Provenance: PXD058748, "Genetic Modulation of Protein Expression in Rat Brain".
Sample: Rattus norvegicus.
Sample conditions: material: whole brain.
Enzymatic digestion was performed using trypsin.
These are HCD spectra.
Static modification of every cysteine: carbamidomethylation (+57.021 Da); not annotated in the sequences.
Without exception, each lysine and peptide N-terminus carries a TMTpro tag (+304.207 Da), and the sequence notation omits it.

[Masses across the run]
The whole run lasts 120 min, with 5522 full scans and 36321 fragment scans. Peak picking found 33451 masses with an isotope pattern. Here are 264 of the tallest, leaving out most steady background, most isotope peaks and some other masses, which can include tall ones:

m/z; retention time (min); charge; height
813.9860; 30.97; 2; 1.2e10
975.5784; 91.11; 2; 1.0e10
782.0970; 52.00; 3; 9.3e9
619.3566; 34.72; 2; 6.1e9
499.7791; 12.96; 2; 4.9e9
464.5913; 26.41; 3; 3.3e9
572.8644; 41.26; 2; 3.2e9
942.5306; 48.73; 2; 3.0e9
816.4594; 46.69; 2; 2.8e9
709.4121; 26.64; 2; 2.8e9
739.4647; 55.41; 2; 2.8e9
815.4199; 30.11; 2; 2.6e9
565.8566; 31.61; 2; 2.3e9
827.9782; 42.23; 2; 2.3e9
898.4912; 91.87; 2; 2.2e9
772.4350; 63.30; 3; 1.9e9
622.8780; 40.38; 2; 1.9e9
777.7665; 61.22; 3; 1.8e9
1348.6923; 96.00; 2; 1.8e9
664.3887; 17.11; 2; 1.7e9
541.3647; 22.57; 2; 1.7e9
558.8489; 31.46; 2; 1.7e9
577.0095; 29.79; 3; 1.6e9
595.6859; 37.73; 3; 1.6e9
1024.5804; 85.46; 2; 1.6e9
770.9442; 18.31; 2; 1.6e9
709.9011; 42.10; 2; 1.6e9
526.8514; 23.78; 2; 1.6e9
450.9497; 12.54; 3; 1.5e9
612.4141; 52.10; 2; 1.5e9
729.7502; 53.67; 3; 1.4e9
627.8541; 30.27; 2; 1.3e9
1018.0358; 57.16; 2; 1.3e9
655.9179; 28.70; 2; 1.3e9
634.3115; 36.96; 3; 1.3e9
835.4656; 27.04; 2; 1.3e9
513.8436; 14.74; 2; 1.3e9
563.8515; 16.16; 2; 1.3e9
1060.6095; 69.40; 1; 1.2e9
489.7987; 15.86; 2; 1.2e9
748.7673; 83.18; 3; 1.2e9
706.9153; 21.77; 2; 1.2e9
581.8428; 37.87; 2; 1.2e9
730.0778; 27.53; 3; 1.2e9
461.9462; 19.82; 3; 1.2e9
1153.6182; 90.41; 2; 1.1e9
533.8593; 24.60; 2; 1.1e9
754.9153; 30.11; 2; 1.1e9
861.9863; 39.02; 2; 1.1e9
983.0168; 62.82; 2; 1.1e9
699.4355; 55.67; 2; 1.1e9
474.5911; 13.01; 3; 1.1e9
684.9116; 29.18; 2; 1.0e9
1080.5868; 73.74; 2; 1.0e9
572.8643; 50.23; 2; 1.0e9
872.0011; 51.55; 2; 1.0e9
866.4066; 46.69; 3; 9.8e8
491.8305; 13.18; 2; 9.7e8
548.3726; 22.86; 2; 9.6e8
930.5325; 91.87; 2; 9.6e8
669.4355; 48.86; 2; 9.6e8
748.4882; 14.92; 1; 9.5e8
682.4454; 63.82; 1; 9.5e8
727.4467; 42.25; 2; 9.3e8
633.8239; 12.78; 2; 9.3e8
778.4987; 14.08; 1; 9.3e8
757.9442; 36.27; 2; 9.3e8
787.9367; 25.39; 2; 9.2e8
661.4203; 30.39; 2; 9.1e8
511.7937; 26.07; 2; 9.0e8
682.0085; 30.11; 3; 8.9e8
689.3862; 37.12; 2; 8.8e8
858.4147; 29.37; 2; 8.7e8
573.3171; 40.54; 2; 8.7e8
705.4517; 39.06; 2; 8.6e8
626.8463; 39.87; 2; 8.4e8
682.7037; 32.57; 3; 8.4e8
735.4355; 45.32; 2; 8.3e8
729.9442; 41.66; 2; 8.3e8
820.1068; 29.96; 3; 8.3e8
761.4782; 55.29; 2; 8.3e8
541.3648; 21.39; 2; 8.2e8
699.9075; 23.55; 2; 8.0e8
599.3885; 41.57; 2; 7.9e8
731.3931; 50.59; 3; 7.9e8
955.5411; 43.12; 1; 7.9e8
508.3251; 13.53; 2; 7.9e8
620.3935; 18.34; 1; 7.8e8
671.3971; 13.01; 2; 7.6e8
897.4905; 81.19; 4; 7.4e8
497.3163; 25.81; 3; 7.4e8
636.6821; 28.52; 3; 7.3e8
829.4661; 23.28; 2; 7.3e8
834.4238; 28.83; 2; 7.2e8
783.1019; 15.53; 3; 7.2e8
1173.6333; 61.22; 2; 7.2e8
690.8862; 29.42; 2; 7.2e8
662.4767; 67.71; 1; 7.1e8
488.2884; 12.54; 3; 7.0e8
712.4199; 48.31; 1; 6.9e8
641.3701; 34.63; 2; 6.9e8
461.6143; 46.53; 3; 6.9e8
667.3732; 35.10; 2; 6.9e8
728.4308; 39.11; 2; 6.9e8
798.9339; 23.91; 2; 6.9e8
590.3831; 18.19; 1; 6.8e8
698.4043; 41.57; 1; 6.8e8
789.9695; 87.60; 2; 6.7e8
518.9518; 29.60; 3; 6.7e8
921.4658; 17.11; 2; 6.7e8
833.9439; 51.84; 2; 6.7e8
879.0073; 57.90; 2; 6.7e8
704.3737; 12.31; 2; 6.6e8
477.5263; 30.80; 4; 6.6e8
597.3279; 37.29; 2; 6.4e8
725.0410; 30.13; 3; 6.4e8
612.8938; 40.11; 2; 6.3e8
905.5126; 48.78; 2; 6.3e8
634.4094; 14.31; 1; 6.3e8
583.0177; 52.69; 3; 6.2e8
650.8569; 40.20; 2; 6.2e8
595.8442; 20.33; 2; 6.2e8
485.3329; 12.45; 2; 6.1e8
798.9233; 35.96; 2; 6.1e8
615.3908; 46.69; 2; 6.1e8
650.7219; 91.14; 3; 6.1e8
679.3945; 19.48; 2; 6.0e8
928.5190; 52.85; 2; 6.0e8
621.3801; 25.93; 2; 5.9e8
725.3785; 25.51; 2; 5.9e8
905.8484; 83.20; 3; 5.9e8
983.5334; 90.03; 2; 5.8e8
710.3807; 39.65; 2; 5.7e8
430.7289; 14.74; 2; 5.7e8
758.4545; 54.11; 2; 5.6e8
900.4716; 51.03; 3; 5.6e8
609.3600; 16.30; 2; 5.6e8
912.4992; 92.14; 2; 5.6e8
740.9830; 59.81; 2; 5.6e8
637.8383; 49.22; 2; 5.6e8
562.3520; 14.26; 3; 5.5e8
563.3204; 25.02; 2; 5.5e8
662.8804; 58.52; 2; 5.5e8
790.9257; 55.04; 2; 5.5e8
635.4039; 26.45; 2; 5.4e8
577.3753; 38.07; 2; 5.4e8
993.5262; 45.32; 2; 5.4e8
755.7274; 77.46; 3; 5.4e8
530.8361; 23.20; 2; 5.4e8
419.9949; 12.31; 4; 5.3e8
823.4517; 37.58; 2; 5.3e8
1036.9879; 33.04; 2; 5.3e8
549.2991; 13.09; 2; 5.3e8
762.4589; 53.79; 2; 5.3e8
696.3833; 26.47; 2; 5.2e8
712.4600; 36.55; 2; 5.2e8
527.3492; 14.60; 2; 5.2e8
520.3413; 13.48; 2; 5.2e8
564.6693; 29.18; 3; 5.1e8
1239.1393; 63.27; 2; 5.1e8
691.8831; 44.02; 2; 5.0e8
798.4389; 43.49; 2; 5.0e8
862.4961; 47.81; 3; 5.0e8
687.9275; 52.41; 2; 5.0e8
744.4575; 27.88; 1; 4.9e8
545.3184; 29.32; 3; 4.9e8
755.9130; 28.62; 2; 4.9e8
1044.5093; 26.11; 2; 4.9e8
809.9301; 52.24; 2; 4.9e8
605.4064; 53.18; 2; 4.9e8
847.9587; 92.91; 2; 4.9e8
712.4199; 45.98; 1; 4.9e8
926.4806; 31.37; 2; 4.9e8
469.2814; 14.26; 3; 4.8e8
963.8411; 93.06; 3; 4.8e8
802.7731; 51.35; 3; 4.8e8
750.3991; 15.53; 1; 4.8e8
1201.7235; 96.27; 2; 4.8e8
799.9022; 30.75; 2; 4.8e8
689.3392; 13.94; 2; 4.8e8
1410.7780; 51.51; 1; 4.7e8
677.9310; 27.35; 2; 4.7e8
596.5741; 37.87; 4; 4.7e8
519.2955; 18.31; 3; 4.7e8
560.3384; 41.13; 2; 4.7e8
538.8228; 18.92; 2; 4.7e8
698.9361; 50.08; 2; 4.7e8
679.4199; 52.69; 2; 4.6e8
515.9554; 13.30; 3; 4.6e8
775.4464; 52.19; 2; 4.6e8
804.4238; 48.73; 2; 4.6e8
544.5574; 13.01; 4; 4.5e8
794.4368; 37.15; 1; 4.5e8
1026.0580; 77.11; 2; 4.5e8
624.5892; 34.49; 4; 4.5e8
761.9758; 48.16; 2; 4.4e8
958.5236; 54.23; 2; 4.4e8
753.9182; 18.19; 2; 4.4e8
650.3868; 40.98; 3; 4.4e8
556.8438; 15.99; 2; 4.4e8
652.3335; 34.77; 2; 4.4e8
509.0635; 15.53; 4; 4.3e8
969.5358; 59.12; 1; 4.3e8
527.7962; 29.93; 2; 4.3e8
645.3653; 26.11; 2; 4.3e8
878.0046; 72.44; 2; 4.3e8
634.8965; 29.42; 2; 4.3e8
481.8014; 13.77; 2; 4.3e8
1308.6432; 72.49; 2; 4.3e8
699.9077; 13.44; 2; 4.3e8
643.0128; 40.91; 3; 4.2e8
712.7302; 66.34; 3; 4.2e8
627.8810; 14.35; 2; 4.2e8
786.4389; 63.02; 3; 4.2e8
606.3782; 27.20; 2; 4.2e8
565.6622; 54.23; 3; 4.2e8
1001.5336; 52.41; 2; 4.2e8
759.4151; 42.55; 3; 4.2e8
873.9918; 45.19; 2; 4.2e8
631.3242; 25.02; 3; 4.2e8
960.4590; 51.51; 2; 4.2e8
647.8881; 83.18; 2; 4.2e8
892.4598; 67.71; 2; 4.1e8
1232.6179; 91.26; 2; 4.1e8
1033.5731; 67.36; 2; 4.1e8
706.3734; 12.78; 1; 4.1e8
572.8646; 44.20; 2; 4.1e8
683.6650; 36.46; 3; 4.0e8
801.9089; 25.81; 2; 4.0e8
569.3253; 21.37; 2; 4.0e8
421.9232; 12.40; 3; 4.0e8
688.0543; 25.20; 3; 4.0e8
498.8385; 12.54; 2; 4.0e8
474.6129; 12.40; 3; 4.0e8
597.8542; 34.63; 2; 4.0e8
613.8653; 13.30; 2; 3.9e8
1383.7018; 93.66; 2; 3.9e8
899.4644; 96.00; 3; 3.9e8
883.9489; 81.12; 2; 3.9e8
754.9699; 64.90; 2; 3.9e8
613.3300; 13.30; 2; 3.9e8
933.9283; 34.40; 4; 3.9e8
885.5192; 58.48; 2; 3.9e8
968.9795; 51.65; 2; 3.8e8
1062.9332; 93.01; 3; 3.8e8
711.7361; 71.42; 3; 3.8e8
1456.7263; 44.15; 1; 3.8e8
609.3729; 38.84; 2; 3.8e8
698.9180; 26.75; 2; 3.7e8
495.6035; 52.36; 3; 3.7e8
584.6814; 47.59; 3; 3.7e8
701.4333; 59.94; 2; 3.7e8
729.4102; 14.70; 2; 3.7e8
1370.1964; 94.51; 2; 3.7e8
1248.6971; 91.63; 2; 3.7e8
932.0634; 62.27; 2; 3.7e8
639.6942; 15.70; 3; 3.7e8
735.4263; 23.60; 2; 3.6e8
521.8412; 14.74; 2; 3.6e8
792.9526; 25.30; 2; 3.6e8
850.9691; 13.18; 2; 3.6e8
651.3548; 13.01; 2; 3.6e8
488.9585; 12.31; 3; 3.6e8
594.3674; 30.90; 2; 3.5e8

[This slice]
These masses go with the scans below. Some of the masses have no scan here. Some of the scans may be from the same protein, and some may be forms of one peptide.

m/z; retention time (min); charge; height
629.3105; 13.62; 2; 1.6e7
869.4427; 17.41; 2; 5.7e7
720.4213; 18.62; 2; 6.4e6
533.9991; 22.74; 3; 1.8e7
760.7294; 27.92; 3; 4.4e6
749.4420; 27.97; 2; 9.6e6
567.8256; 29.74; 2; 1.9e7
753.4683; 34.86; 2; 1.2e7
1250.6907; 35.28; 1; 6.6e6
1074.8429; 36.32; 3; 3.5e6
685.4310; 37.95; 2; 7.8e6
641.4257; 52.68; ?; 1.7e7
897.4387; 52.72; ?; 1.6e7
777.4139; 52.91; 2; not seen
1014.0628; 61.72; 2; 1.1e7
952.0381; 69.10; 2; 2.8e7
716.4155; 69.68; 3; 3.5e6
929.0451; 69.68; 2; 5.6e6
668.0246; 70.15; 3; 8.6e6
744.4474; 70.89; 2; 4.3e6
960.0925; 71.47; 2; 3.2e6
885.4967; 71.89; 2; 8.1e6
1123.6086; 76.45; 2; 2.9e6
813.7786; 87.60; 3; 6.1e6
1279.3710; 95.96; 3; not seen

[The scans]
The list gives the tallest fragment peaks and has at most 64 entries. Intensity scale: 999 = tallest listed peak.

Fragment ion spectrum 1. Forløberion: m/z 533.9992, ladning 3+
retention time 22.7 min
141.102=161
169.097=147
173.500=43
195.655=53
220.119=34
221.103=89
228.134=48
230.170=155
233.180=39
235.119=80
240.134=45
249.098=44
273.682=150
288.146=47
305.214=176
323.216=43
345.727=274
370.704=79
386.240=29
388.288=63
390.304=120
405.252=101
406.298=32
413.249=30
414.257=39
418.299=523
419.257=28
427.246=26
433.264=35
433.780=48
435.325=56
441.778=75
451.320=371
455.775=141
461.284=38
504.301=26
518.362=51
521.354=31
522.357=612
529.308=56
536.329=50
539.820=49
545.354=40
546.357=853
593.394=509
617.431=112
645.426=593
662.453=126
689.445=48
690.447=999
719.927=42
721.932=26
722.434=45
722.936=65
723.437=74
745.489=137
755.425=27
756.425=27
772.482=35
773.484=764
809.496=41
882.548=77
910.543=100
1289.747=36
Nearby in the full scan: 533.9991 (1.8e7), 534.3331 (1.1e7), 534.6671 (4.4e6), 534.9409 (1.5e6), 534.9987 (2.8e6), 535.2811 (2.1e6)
Candidate peptides:
1) IQVQHPAAK | 99%
Source protein: T-complex protein 1 subunit gamma (Cct3, Q6P502)
Matched peaks:
141.102: internal PA-CO
169.097: internal PA
228.134: internal QV
235.119: internal HP
240.134: internal PAA
305.214: whole tag
345.727: y4++
390.304: a1
414.257: y5++
418.299: b1
451.320: y1
455.775: b5++
504.301: b6++
518.362: a2
522.357: y2
539.820: b7++
546.357: b2
593.394: y3
617.431: a3
645.426: b3
690.447: y4
745.489: a4
773.484: b4
882.548: a5
910.543: b5

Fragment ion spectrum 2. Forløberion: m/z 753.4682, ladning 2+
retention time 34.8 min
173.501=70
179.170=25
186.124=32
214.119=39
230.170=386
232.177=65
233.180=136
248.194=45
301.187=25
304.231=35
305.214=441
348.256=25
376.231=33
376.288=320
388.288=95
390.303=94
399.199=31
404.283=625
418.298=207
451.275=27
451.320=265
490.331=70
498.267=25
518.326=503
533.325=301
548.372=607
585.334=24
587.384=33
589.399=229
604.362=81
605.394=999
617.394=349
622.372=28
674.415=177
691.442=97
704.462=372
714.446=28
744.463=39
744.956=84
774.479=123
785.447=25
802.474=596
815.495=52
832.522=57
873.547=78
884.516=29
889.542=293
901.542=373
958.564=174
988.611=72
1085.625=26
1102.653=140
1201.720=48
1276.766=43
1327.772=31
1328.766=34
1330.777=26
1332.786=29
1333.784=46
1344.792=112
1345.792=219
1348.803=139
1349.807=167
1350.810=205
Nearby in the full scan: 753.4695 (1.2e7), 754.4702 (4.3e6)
Candidate peptides:
1) VNVGQVGPK | 99%
Source protein: Thrombospondin type-1 domain-containing protein 7A (Thsd7a, F1MA97)
Matched peaks:
186.124: internal NV-CO
214.119: internal NV
305.214: whole tag
376.288: a1
399.199: internal NVGQ
404.283: b1
451.320: y1
490.331: a2
518.326: b2
548.372: y2
587.384: y3-H2O
589.399: a3
605.394: y3
617.394: b3
674.415: b4
704.462: y4
744.463: prec-H2O++
744.956: prec-NH3++
774.479: a5
785.447: b5-NH3
802.474: b5
815.495: y5-NH3
832.522: y5
873.547: a6
884.516: b6-NH3
889.542: y6
901.542: b6
958.564: b7
988.611: y7
1085.625: y8-NH3
1102.653: y8

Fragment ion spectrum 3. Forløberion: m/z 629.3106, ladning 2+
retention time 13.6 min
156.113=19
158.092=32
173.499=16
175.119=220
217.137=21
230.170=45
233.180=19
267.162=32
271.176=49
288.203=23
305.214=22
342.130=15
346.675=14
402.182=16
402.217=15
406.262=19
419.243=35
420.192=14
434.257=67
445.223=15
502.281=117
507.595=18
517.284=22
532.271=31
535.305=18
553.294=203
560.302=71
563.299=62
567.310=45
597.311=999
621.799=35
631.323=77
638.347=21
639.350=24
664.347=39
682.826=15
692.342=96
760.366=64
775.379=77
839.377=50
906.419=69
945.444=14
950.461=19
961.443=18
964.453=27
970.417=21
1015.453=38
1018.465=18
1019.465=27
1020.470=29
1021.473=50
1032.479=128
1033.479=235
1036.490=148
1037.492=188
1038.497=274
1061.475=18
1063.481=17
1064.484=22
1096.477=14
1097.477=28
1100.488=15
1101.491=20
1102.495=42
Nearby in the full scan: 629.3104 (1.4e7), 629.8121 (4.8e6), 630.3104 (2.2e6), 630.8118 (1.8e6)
Candidate peptides:
1) EEEM(+15.99)MIR | 99%
Source protein: Splicing factor proline and glutamine rich (Sfpq, A0ABZ3NND6)
Matched peaks:
158.092: y1-NH3
175.119: y1
271.176: y2-NH3
288.203: y2
305.214: whole tag
402.217: y3-NH3
406.262: a1
419.243: y3
434.257: b1
502.281: y4-CH4SO
535.305: a2
563.299: b2
597.311: prec-CH4SO++
631.323: y5-CH4SO
664.347: a3
692.342: b3
760.366: y6-CH4SO
775.379: b4-CH4SO
839.377: b4
906.419: b5-CH4SO
970.417: b5

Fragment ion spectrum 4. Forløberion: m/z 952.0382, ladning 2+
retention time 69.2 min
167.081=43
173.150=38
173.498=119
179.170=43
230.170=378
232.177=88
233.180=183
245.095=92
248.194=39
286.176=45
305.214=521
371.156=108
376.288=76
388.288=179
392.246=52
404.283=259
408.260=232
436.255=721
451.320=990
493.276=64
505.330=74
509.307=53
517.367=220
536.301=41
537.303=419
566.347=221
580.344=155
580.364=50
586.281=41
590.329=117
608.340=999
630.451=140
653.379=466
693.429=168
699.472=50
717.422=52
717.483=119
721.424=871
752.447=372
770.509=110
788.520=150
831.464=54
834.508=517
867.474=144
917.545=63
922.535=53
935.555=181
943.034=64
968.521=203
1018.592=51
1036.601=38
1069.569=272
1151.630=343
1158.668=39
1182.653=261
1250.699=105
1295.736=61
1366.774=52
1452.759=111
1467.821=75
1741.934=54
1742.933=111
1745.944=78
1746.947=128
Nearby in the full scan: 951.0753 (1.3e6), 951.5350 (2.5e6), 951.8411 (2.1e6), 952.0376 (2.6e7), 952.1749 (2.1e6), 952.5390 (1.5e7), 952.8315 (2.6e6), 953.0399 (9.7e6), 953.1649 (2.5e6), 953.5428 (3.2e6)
Candidate peptides:
1) MTAILTTDVSDK | 99%
Source protein: Ankyrin 2 (Ank2, F1M5N3)
Matched peaks:
286.176: internal TAI
305.214: whole tag
408.260: a1
436.255: b1
451.320: y1
509.307: a2
537.303: b2
566.347: y2
580.344: a3
590.329: b3-H2O
608.340: b3
653.379: y3
693.429: a4
721.424: b4
752.447: y4
834.508: b5
867.474: y5
917.545: b6-H2O
935.555: b6
943.034: prec-H2O++
968.521: y6
1018.592: b7-H2O
1036.601: b7
1069.569: y7
1151.630: b8
1182.653: y8
1250.699: b9
1295.736: y9
1366.774: y10
1452.759: b11
1467.821: y11

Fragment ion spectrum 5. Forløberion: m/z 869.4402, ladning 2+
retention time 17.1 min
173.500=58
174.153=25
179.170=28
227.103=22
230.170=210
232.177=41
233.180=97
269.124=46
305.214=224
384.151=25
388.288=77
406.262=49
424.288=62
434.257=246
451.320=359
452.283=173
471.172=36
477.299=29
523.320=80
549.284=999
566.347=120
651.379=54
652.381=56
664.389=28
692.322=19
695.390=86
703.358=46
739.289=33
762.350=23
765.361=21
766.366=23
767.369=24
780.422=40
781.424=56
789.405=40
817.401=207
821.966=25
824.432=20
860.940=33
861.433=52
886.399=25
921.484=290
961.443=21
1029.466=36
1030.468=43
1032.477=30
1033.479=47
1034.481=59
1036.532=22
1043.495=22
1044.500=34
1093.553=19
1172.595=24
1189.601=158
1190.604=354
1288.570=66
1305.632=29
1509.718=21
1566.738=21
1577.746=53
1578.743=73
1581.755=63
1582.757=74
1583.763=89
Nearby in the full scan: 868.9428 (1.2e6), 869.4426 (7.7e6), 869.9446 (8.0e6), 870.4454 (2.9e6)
Candidate peptides:
1) EDPGNPEEDK | 99%
Source protein: Ankyrin 2 (Ank2, F1M5N3)
Matched peaks:
227.103: internal PE
269.124: internal PGN
305.214: whole tag
384.151: internal DPGN
406.262: a1
434.257: b1
451.320: y1
471.172: internal PEED
549.284: b2
566.347: y2
695.390: y3
703.358: b4
789.405: a5
817.401: b5
824.432: y4
921.484: y5
1043.495: b7
1189.601: y8

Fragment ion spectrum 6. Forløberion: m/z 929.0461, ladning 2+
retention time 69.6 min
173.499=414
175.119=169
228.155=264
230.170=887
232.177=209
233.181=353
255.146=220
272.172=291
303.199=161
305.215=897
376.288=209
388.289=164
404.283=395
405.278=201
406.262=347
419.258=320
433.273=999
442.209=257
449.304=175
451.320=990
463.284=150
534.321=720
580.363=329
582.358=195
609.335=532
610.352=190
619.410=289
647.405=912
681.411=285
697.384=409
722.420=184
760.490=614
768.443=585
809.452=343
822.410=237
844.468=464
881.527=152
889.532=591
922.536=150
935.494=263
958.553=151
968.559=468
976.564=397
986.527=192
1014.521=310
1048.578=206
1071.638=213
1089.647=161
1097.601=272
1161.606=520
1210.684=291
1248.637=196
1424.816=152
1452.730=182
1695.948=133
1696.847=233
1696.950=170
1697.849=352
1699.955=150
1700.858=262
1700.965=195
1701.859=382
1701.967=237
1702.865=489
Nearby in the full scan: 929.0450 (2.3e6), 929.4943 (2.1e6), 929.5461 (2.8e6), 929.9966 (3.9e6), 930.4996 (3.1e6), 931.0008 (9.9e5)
Candidate peptides:
1) QTLLESLSTEK | 99%
Source protein: Golgin subfamily A member 5 (Golga5, Q3ZU82)
Matched peaks:
305.215: whole tag
405.278: a1
433.273: b1
451.320: y1
534.321: b2
580.363: y2
619.410: a3
647.405: b3
681.411: y3
760.490: b4
768.443: y4
881.527: y5
889.532: b5
958.553: b6-H2O
968.559: y6
976.564: b6
1071.638: b7-H2O
1089.647: b7
1097.601: y7
1210.684: y8
1424.816: y10

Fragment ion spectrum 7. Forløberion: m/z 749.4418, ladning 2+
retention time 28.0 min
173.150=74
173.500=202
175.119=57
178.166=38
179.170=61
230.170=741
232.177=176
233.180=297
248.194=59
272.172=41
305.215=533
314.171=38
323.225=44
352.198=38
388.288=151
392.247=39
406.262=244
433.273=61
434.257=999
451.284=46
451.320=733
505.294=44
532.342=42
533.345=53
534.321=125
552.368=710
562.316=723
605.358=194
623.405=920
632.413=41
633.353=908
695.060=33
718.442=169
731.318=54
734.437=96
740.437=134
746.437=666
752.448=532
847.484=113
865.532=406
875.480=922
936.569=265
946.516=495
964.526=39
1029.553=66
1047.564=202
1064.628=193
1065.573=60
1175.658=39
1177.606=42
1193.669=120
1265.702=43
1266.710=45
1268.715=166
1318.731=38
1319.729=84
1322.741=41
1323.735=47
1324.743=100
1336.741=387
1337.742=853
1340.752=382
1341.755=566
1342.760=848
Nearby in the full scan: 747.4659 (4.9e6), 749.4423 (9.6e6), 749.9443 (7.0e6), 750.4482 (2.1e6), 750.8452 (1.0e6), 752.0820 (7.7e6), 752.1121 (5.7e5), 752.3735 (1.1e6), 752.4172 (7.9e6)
Candidate peptides:
1) EQALEATK | 99%
Source protein: Rhotekin (Rtkn, Q6V7V2)
Matched peaks:
305.215: whole tag
314.171: internal ALE
406.262: a1
433.273: y5++
434.257: b1
451.320: y1
534.321: a2
552.368: y2
562.316: b2
605.358: a3
623.405: y3
633.353: b3
718.442: a4
734.437: y4-H2O
740.437: prec-H2O++
746.437: b4
752.448: y4
847.484: a5
865.532: y5
875.480: b5
936.569: y6
946.516: b6
1029.553: b7-H2O
1047.564: b7
1064.628: y7

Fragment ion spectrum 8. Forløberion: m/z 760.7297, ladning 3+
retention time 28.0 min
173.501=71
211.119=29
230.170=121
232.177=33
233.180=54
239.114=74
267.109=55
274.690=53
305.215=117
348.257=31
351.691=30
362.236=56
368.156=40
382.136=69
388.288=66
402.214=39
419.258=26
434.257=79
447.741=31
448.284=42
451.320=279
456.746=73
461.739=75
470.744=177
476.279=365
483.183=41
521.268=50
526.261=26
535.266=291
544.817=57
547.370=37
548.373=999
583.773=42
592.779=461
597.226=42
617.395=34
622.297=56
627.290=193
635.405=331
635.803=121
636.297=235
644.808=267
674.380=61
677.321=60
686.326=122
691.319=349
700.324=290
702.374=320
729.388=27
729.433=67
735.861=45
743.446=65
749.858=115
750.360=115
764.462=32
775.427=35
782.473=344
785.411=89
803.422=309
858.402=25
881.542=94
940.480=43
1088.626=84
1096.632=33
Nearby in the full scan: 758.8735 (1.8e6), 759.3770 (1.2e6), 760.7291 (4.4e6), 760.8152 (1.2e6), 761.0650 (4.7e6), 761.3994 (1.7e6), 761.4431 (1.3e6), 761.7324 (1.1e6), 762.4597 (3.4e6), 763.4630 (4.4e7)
Candidate peptides:
1) GNPETHEDSQVFSPK | 99%
Source protein: Zinc finger CCCH type containing 13 (Zc3h13, E9PSN4)
Matched peaks:
211.119: internal TH-CO
239.114: internal TH
267.109: internal HE
274.690: y2++
305.215: whole tag
362.236: b1
368.156: internal ETH
382.136: internal HED
448.284: a2
451.320: y1
461.739: b6-H2O++
470.744: b6++
476.279: b2
483.183: internal THED
526.261: b7-H2O++
535.266: b7++
548.373: y2
583.773: b8-H2O++
592.779: b8++
617.395: y3-H2O
627.290: b9-H2O++
635.405: y3
636.297: b9++
674.380: a4
691.319: b10-H2O++
700.324: b10++
702.374: b4
749.858: b11++
750.360: b11++ isotope
764.462: y4-H2O
775.427: a5
782.473: y4
785.411: b5-H2O
803.422: b5
858.402: b13-NH3++
881.542: y5
940.480: b6
1096.632: y7

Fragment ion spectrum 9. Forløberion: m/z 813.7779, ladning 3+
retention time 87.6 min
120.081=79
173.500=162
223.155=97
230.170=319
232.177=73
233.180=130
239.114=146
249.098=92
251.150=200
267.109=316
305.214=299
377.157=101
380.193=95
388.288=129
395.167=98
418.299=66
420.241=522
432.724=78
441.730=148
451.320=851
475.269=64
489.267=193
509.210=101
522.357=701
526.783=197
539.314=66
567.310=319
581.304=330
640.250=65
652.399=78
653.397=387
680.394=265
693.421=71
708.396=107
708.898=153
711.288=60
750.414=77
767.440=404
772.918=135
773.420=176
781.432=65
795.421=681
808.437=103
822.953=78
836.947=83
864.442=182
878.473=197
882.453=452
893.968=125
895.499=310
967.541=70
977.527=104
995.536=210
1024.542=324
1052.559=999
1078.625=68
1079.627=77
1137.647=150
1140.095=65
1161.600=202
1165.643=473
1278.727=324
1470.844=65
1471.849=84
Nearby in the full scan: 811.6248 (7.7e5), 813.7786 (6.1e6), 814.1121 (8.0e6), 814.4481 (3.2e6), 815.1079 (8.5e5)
Candidate peptides:
1) DFIDSLGLLHEQNMAK | 99%
Source protein: Eukaryotic translation initiation factor 3 subunit M (Eif3m, A6HNV6)
Matched peaks:
120.081: imm. F
223.155: internal LH-CO
239.114: internal HE-CO
249.098: internal HE-H2O
251.150: internal LH
267.109: internal HE
305.214: whole tag
377.157: internal HEQ-H2O
380.193: internal LHE
395.167: internal HEQ
420.241: b1
451.320: y1
509.210: internal HEQN
522.357: y2
539.314: a2
567.310: b2
581.304: y7++
652.399: a3
653.397: y3
680.394: b3
708.396: b10++
708.898: b10++ isotope
750.414: y4-NH3
767.440: y4
772.918: b11++
773.420: b11++ isotope
795.421: b4
822.953: y12++
836.947: b12++
864.442: b5-H2O
878.473: y5-NH3
882.453: b5
893.968: b13++
895.499: y5
967.541: a6
977.527: b6-H2O
995.536: b6
1024.542: y6
1052.559: b7
1137.647: a8
1161.600: y7
1165.643: b8
1278.727: b9

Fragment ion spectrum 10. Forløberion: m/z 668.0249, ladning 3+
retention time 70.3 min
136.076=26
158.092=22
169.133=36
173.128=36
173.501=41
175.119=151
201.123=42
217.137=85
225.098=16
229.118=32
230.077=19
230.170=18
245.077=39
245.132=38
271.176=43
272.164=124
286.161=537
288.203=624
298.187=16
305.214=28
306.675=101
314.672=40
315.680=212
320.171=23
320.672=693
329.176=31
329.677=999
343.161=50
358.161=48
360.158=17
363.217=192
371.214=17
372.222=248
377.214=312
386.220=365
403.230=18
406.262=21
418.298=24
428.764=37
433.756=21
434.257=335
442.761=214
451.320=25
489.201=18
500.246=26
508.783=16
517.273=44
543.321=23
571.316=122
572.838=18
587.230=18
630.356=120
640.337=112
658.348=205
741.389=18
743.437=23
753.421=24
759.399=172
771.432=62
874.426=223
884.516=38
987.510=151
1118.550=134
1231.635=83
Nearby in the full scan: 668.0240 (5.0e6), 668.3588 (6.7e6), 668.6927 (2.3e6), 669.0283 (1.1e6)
Candidate peptides:
1) EHSILMIDEINDIR | 99%
Source protein: Solute carrier family 12 member 2 (Slc12a2, E9PTX9)
Matched peaks:
158.092: y1-NH3
173.128: internal SI-CO
175.119: y1
201.123: internal SI
217.137: internal LM-CO
225.098: internal HS
229.118: internal ID
230.077: internal ND
245.077: internal DE
245.132: internal LM
271.176: y2-NH3
286.161: b2++
288.203: y2
305.214: whole tag
306.675: y5-H2O++
315.680: y5++
320.672: b3-H2O++
329.677: b3++
343.161: internal IND
358.161: internal IDE
360.158: internal MID
377.214: b4-H2O++
386.220: b4++
403.230: y3
406.262: a1
433.756: b5-H2O++
434.257: b1
442.761: b5++
489.201: internal MIDE
500.246: y4-NH3
517.273: y4
543.321: a2
571.316: b2
630.356: y5
640.337: b3-H2O
658.348: b3
741.389: y6-H2O
743.437: a4
753.421: b4-H2O
759.399: y6
771.432: b4
874.426: y7
884.516: b5
987.510: y8
1118.550: y9
1231.635: y10

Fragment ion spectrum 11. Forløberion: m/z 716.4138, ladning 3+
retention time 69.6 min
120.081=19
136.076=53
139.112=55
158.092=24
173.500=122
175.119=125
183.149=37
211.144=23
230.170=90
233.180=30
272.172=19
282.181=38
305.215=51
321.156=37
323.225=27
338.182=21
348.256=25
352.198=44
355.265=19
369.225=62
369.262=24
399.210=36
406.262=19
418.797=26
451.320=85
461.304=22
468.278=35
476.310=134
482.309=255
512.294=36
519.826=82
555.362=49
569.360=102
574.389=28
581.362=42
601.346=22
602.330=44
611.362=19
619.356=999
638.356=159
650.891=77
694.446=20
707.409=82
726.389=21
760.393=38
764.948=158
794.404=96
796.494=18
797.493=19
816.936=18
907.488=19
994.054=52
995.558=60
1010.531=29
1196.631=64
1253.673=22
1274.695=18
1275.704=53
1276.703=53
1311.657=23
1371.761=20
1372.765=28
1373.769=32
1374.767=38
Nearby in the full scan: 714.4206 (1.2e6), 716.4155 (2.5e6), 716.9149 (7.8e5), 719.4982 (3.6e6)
Candidate peptides:
1) KVDSVYLDPLAYR | 99%
Source protein: Gasdermin E (Gsdme, F1MAG0)
Matched peaks:
136.076: imm. Y
158.092: y1-NH3
175.119: y1
183.149: internal PL-CO
211.144: internal PL
282.181: internal PLA
305.215: whole tag
321.156: y2-NH3
338.182: y2
369.262: b1++
418.797: b2++
476.310: b3++
519.826: b4++
569.360: b5++
602.330: y5-NH3
619.356: y5
650.891: b6++
764.948: b8++
1010.531: y8
1196.631: y10
1311.657: y11

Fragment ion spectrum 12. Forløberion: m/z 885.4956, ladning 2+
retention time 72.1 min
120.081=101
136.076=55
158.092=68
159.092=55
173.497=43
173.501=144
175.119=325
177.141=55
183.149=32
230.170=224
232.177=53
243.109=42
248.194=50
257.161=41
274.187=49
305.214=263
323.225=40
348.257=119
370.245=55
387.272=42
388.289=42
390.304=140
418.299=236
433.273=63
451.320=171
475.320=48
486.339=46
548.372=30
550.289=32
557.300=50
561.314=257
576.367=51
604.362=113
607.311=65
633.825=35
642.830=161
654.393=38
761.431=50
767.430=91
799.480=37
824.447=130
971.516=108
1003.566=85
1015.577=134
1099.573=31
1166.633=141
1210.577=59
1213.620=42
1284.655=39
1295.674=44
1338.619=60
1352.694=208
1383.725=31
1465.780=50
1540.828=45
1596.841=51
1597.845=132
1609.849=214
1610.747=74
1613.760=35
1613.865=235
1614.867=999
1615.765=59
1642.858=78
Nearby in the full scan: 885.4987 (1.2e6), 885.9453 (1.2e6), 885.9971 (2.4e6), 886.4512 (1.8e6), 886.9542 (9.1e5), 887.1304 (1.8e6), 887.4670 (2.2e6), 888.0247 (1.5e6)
Candidate peptides:
1) LGEYGFQNAVLVR | 99%
Source protein: Albumin (Alb, P02770)
Matched peaks:
120.081: imm. F
136.076: imm. Y
158.092: y1-NH3
175.119: y1
257.161: y2-NH3
274.187: y2
305.214: whole tag
370.245: y3-NH3
387.272: y3
390.304: a1
418.299: b1
475.320: b2
486.339: y4
576.367: a3
604.362: b3
654.393: y6-NH3
767.430: b4
799.480: y7
824.447: b5
971.516: b6
1003.566: y9
1099.573: b7
1166.633: y10
1213.620: b8
1284.655: b9
1295.674: y11
1352.694: y12
1383.725: b10

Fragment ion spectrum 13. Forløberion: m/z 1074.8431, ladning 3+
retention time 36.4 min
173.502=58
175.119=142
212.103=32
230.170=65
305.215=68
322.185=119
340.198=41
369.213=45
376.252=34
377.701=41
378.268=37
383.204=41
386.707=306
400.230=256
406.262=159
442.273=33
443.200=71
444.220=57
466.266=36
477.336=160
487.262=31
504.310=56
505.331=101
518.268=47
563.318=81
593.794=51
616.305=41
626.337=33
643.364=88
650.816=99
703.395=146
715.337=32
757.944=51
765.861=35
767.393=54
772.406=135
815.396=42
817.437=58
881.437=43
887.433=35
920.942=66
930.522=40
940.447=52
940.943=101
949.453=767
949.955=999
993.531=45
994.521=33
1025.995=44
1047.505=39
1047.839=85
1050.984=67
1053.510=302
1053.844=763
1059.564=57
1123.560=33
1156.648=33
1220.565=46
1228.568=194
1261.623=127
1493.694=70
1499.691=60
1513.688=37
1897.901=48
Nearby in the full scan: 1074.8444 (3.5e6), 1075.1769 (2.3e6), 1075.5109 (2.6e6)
Candidate peptides:
1) TVM(+15.99)DGGLESDGPNVTENGLEDESRPQR | 99%
Source protein: FMR1 autosomal homolog 2 (Fxr2, A0A8J8YNR6)
Matched peaks:
175.119: y1
212.103: internal PN
305.215: whole tag
322.185: y5++
377.701: y6-H2O++
378.268: a1
383.204: y3-NH3
386.707: y6++
400.230: y3
406.262: b1
444.220: y7++
477.336: a2
505.331: b2
593.794: y10++
626.337: y5-NH3
643.364: y5
650.816: y11++
703.395: b4-CH4SO
715.337: y12++
765.861: y13++
767.393: b4
772.406: y6
815.396: y14++
817.437: b6-CH4SO
881.437: b6
887.433: y7
920.942: y16++
930.522: b7-CH4SO
940.447: y17-H2O++
940.943: y17-NH3++
949.453: y17++
949.955: y17++ isotope
994.521: b7
1053.510: prec-CH4SO+++
1053.844: prec-CH4SO+++ isotope
1059.564: b8-CH4SO
1123.560: b8
1228.568: y23++
1261.623: b10-CH4SO
1513.688: y13-NH3
1897.901: y17

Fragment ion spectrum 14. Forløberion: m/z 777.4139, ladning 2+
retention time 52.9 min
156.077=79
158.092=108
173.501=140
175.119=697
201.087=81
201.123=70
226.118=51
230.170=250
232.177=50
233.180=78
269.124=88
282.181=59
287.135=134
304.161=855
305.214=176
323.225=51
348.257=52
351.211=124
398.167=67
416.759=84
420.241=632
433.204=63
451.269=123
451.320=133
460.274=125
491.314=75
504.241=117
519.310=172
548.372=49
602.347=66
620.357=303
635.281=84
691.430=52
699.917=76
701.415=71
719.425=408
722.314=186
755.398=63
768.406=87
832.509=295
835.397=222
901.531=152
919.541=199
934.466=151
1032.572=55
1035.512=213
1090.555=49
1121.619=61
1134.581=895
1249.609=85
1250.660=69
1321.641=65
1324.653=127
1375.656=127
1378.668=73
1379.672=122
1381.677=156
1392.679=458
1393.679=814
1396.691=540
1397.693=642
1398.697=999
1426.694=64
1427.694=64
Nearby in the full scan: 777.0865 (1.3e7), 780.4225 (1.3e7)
Candidate peptides:
1) DVTVLSMAEER | 99%
Source protein: Zinc finger protein 638 (Zfp638, A0ABK0LYF2)
Matched peaks:
158.092: y1-NH3
175.119: y1
201.087: internal AE
201.123: internal VT
287.135: y2-NH3
304.161: y2
305.214: whole tag
420.241: b1
433.204: y3
491.314: a2
504.241: y4
519.310: b2
602.347: b3-H2O
620.357: b3
635.281: y5
691.430: a4
701.415: b4-H2O
719.425: b4
722.314: y6
768.406: prec-H2O++
832.509: b5
835.397: y7
901.531: b6-H2O
919.541: b6
934.466: y8
1032.572: b7-H2O
1035.512: y9
1121.619: b8
1134.581: y10
1250.660: b9

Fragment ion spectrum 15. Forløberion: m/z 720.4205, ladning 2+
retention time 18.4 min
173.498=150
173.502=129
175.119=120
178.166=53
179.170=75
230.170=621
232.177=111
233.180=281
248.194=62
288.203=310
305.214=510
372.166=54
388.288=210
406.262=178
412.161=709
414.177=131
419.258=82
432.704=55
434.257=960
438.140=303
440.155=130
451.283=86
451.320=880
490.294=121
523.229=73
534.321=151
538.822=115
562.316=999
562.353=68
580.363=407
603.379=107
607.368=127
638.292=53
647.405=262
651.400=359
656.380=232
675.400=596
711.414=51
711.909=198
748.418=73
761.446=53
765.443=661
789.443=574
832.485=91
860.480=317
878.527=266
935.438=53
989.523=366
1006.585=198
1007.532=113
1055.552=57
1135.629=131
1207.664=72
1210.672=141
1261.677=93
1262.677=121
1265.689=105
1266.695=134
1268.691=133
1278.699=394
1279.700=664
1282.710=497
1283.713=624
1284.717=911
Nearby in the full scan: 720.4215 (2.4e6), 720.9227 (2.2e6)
Candidate peptides:
1) EQINAEK | 99%
Source protein: Zinc finger protein 638 (Zfp638, A0ABK0LYF2)
Matched peaks:
305.214: whole tag
406.262: a1
434.257: b1
451.320: y1
534.321: a2
562.316: b2
562.353: y2-H2O
580.363: y2
647.405: a3
651.400: y3
675.400: b3
711.414: prec-H2O++
711.909: prec-NH3++
748.418: y4-NH3
761.446: a4
765.443: y4
789.443: b4
832.485: a5
860.480: b5
878.527: y5
989.523: b6
1006.585: y6

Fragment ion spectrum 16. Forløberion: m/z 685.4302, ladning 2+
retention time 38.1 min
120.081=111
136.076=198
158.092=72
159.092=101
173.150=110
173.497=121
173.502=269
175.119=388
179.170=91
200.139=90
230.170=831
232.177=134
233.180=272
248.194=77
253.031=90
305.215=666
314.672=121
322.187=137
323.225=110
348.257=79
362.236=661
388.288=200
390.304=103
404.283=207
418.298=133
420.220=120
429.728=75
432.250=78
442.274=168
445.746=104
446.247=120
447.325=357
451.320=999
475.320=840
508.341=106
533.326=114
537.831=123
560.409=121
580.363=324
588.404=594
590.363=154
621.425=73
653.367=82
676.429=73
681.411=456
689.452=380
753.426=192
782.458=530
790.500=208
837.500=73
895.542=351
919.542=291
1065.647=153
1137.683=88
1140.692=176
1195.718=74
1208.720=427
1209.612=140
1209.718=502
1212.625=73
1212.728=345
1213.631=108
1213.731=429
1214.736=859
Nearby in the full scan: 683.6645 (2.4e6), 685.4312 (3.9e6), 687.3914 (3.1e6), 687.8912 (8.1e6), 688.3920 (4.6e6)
Candidate peptides:
1) GILTTEK | 99%
Source protein: Golgi phosphoprotein 3-like (Golph3l, Q66H74)
Matched peaks:
305.215: whole tag
362.236: b1
447.325: a2
451.320: y1
475.320: b2
560.409: a3
580.363: y2
588.404: b3
676.429: prec-H2O++
681.411: y3
689.452: b4
782.458: y4
790.500: b5
895.542: y5
919.542: b6

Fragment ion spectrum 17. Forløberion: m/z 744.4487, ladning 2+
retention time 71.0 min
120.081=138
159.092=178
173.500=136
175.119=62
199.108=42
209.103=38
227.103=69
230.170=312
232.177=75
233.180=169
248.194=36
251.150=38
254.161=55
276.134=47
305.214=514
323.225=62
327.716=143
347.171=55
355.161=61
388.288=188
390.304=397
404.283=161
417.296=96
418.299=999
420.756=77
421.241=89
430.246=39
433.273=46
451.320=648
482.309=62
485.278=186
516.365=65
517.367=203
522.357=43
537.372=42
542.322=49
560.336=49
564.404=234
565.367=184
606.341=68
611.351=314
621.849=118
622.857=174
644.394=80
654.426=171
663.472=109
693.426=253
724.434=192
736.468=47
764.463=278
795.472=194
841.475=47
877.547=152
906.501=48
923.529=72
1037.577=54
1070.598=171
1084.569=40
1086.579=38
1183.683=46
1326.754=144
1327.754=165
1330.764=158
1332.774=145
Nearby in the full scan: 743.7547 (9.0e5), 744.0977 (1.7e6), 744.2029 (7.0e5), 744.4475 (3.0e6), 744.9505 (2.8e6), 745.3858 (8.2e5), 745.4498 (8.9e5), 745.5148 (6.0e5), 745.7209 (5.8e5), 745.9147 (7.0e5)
Candidate peptides:
1) IFQALCK | 99%
Source protein: Solute carrier family 12 member 2 (Slc12a2, E9PTX9)
Matched peaks:
120.081: imm. F
276.134: internal FQ
305.214: whole tag
347.171: internal FQA
390.304: a1
418.299: b1
451.320: y1
537.372: a2
565.367: b2
611.351: y2
693.426: b3
724.434: y3
736.468: a4
764.463: b4
795.472: y4
877.547: b5
906.501: y5-NH3
923.529: y5
1037.577: b6
1070.598: y6

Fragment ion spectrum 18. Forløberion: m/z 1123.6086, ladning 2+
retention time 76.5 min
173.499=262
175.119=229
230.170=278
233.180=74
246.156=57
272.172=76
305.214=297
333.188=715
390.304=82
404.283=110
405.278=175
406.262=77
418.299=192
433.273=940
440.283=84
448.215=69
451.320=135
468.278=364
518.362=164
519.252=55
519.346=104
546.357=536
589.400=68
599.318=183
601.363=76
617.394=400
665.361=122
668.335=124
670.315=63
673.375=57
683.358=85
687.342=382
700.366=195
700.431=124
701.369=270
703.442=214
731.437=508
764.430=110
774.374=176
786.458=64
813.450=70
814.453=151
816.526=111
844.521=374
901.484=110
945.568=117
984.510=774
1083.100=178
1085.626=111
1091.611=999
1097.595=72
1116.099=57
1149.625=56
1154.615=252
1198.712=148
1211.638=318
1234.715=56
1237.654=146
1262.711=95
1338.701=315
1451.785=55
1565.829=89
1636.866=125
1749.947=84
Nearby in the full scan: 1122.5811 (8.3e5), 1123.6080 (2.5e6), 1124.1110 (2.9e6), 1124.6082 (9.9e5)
Candidate peptides:
1) QLANITM(+15.99)GLPLSPAADSAR | 99%
Source protein: WD repeat-containing protein 7 (Wdr7, Q9ERH3)
Matched peaks:
175.119: y1
246.156: y2
305.214: whole tag
333.188: y3
405.278: a1
433.273: b1
448.215: y4
518.362: a2
519.252: y5
546.357: b2
589.400: a3
617.394: b3
670.315: y7-NH3
687.342: y7
703.442: a4
731.437: b4
774.374: y8
816.526: a5
844.521: b5
945.568: b6
984.510: y10
1085.626: b8-CH4SO
1091.611: prec-CH4SO++
1097.595: y11
1149.625: b8
1154.615: y12
1198.712: b9-CH4SO
1234.715: a9
1237.654: y13-CH4SO
1262.711: b9
1338.701: y14-CH4SO
1451.785: y15-CH4SO
1565.829: y16-CH4SO
1636.866: y17-CH4SO
1749.947: y18-CH4SO

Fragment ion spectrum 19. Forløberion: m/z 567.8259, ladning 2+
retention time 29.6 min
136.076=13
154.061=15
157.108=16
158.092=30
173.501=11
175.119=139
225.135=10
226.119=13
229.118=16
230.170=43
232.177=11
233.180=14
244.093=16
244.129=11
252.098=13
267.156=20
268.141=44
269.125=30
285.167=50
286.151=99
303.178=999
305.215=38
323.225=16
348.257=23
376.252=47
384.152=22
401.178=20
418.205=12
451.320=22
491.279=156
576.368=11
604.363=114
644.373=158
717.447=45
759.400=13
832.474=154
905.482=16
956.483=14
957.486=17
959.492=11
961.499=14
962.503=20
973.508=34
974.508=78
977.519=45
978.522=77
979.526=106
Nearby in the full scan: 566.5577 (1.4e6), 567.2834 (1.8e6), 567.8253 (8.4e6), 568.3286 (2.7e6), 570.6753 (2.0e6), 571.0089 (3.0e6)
Candidate peptides:
1) ADLLDQR | 95%
Source protein: Ras-related protein Rab-27B (Rab27b, Q99P74)
Matched peaks:
157.108: y1-H2O
158.092: y1-NH3
175.119: y1
229.118: internal DL
244.093: internal DQ
285.167: y2-H2O
286.151: y2-NH3
303.178: y2
305.215: whole tag
348.257: a1
376.252: b1
401.178: y3-NH3
418.205: y3
491.279: b2
576.368: a3
604.363: b3
644.373: y5
717.447: b4
759.400: y6
832.474: b5

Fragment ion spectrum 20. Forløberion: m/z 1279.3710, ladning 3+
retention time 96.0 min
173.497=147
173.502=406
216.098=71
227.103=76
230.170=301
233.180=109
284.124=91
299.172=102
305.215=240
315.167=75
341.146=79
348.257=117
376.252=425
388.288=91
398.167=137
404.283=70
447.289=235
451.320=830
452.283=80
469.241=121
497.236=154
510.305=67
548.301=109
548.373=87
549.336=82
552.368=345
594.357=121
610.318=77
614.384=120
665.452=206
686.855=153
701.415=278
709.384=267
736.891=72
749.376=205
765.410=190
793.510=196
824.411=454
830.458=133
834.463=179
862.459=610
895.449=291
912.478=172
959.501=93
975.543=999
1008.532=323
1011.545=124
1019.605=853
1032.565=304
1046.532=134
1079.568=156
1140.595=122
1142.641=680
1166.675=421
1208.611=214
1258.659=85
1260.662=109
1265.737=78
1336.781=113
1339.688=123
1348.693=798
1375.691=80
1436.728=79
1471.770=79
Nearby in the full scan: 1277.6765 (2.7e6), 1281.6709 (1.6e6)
Candidate peptides:
1) QDSNLIGPEGGVLSSTVVSQVQAVFPEGALTK | 90%
Source protein: Ankyrin 2 (Ank2, F1M5N3)
Matched peaks:
284.124: internal GPE
299.172: internal VQA
305.215: whole tag
315.167: internal SNL
341.146: internal GPEG
451.320: y1
510.305: y7++
548.301: b2
552.368: y2
665.452: y3
749.376: b4
793.510: y5
834.463: a5
862.459: b5
975.543: b6
1019.605: y7
1032.565: b7
1166.675: y8
1258.659: b9
1265.737: y9
1336.781: y10
1471.770: b12

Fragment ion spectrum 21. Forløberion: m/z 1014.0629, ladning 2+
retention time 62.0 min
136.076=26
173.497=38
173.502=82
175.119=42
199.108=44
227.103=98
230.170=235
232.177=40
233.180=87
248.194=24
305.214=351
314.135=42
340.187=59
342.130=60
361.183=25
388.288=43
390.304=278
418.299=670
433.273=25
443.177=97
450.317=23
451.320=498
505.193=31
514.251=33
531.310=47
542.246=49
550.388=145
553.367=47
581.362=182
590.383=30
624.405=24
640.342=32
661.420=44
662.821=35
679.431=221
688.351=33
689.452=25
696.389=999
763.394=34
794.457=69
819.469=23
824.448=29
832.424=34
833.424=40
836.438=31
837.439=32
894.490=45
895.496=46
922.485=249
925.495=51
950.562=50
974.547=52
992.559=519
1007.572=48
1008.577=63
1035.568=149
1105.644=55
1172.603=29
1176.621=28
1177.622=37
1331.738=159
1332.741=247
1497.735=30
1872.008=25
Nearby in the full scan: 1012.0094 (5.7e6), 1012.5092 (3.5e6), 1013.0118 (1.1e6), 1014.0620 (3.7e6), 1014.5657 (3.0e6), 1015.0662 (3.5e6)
Candidate peptides:
1) IYDPEIPTDEVK | 99%
Source protein: Zinc finger protein 638 (Zfp638, A0ABK0LYF2)
Matched peaks:
136.076: imm. Y
199.108: internal PT
227.103: internal PE
305.214: whole tag
314.135: internal PTD
340.187: internal PEI
342.130: internal DPE
390.304: a1
418.299: b1
443.177: internal PTDE
451.320: y1
505.193: internal YDPE
542.246: internal PTDEV
550.388: y2
553.367: a2
581.362: b2
661.420: y3-H2O
679.431: y3
696.389: b3
794.457: y4
894.490: a5
895.496: a5 isotope
922.485: b5
974.547: y6-H2O
992.559: y6
1007.572: a6
1035.568: b6
1105.644: y7
1331.738: y9
1332.741: y9 isotope

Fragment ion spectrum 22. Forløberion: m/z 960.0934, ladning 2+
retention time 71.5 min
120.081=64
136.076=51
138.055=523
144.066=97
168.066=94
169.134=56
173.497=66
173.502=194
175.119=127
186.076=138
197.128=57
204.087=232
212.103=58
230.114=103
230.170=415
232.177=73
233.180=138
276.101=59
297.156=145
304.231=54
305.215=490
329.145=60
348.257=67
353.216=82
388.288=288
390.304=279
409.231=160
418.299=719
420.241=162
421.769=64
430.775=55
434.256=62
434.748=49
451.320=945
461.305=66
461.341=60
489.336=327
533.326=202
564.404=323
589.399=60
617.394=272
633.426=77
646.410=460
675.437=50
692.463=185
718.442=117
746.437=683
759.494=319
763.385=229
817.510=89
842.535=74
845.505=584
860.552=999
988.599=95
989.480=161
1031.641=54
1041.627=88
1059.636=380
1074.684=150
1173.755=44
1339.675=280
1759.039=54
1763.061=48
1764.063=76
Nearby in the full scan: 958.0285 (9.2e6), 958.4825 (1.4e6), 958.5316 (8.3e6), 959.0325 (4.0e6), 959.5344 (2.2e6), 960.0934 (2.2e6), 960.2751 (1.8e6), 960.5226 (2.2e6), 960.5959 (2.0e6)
Candidate peptides:
1) LAQEVLTPAQIK | 99%
Source protein: LanC-like protein 3 (Lancl3, D3ZG98)
Matched peaks:
297.156: internal PAQ
305.215: whole tag
329.145: internal AQE
390.304: a1
418.299: b1
451.320: y1
461.341: a2
489.336: b2
564.404: y2
589.399: a3
617.394: b3
675.437: y3-NH3
692.463: y3
718.442: a4
746.437: b4
817.510: a5
845.505: b5
860.552: y5
1031.641: a7
1041.627: b7-H2O
1059.636: b7
1074.684: y7
1173.755: y8

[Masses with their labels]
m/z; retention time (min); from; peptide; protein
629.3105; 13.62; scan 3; EEEM(+15.99)MIR; Sfpq
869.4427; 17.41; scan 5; EDPGNPEEDK; Ank2
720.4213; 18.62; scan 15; EQINAEK; Zfp638
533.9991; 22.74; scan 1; IQVQHPAAK; Cct3
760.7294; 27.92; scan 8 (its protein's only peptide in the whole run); GNPETHEDSQVFSPK; Zc3h13 (rests on one peptide)
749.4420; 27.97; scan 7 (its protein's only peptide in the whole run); EQALEATK; Rtkn (rests on one peptide)
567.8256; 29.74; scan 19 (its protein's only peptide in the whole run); ADLLDQR; Rab27b (rests on one peptide)
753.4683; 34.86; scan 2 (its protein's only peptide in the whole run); VNVGQVGPK; Thsd7a (rests on one peptide)
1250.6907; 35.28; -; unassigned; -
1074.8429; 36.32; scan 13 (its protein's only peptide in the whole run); TVM(+15.99)DGGLESDGPNVTENGLEDESRPQR; Fxr2 (rests on one peptide)
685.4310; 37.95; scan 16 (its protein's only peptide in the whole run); GILTTEK; Golph3l (rests on one peptide)
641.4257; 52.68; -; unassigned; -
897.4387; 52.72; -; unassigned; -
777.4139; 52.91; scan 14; DVTVLSMAEER; Zfp638
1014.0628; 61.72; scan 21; IYDPEIPTDEVK; Zfp638
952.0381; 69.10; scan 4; MTAILTTDVSDK; Ank2
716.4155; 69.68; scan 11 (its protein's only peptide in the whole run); KVDSVYLDPLAYR; Gsdme (rests on one peptide)
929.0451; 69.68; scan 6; QTLLESLSTEK; Golga5
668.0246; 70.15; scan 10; EHSILMIDEINDIR; Slc12a2
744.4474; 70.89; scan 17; IFQALCK; Slc12a2
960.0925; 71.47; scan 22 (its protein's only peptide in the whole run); LAQEVLTPAQIK; Lancl3 (rests on one peptide)
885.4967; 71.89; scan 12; LGEYGFQNAVLVR; Alb
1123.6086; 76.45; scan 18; QLANITM(+15.99)GLPLSPAADSAR; Wdr7
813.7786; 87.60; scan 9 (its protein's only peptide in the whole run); DFIDSLGLLHEQNMAK; Eif3m (rests on one peptide)
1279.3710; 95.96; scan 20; QDSNLIGPEGGVLSSTVVSQVQAVFPEGALTK; Ank2

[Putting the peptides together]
- Scans 4, 5 and 20: 3 peptides of Ankyrin 2 (Ank2, F1M5N3). These scans cover residues 1122-1153, 1480-1491 and 2688-2697 of its 4017 residues.
- Scans 10 and 17: 2 peptides of Solute carrier family 12 member 2 (Slc12a2, E9PTX9). These scans cover residues 388-401 and 616-622 of its 1203 residues.
- Scans 14, 15 and 21: 3 peptides of Zinc finger protein 638 (Zfp638, A0ABK0LYF2). These scans cover residues 324-335, 1514-1520 and 1747-1757 of its 2017 residues.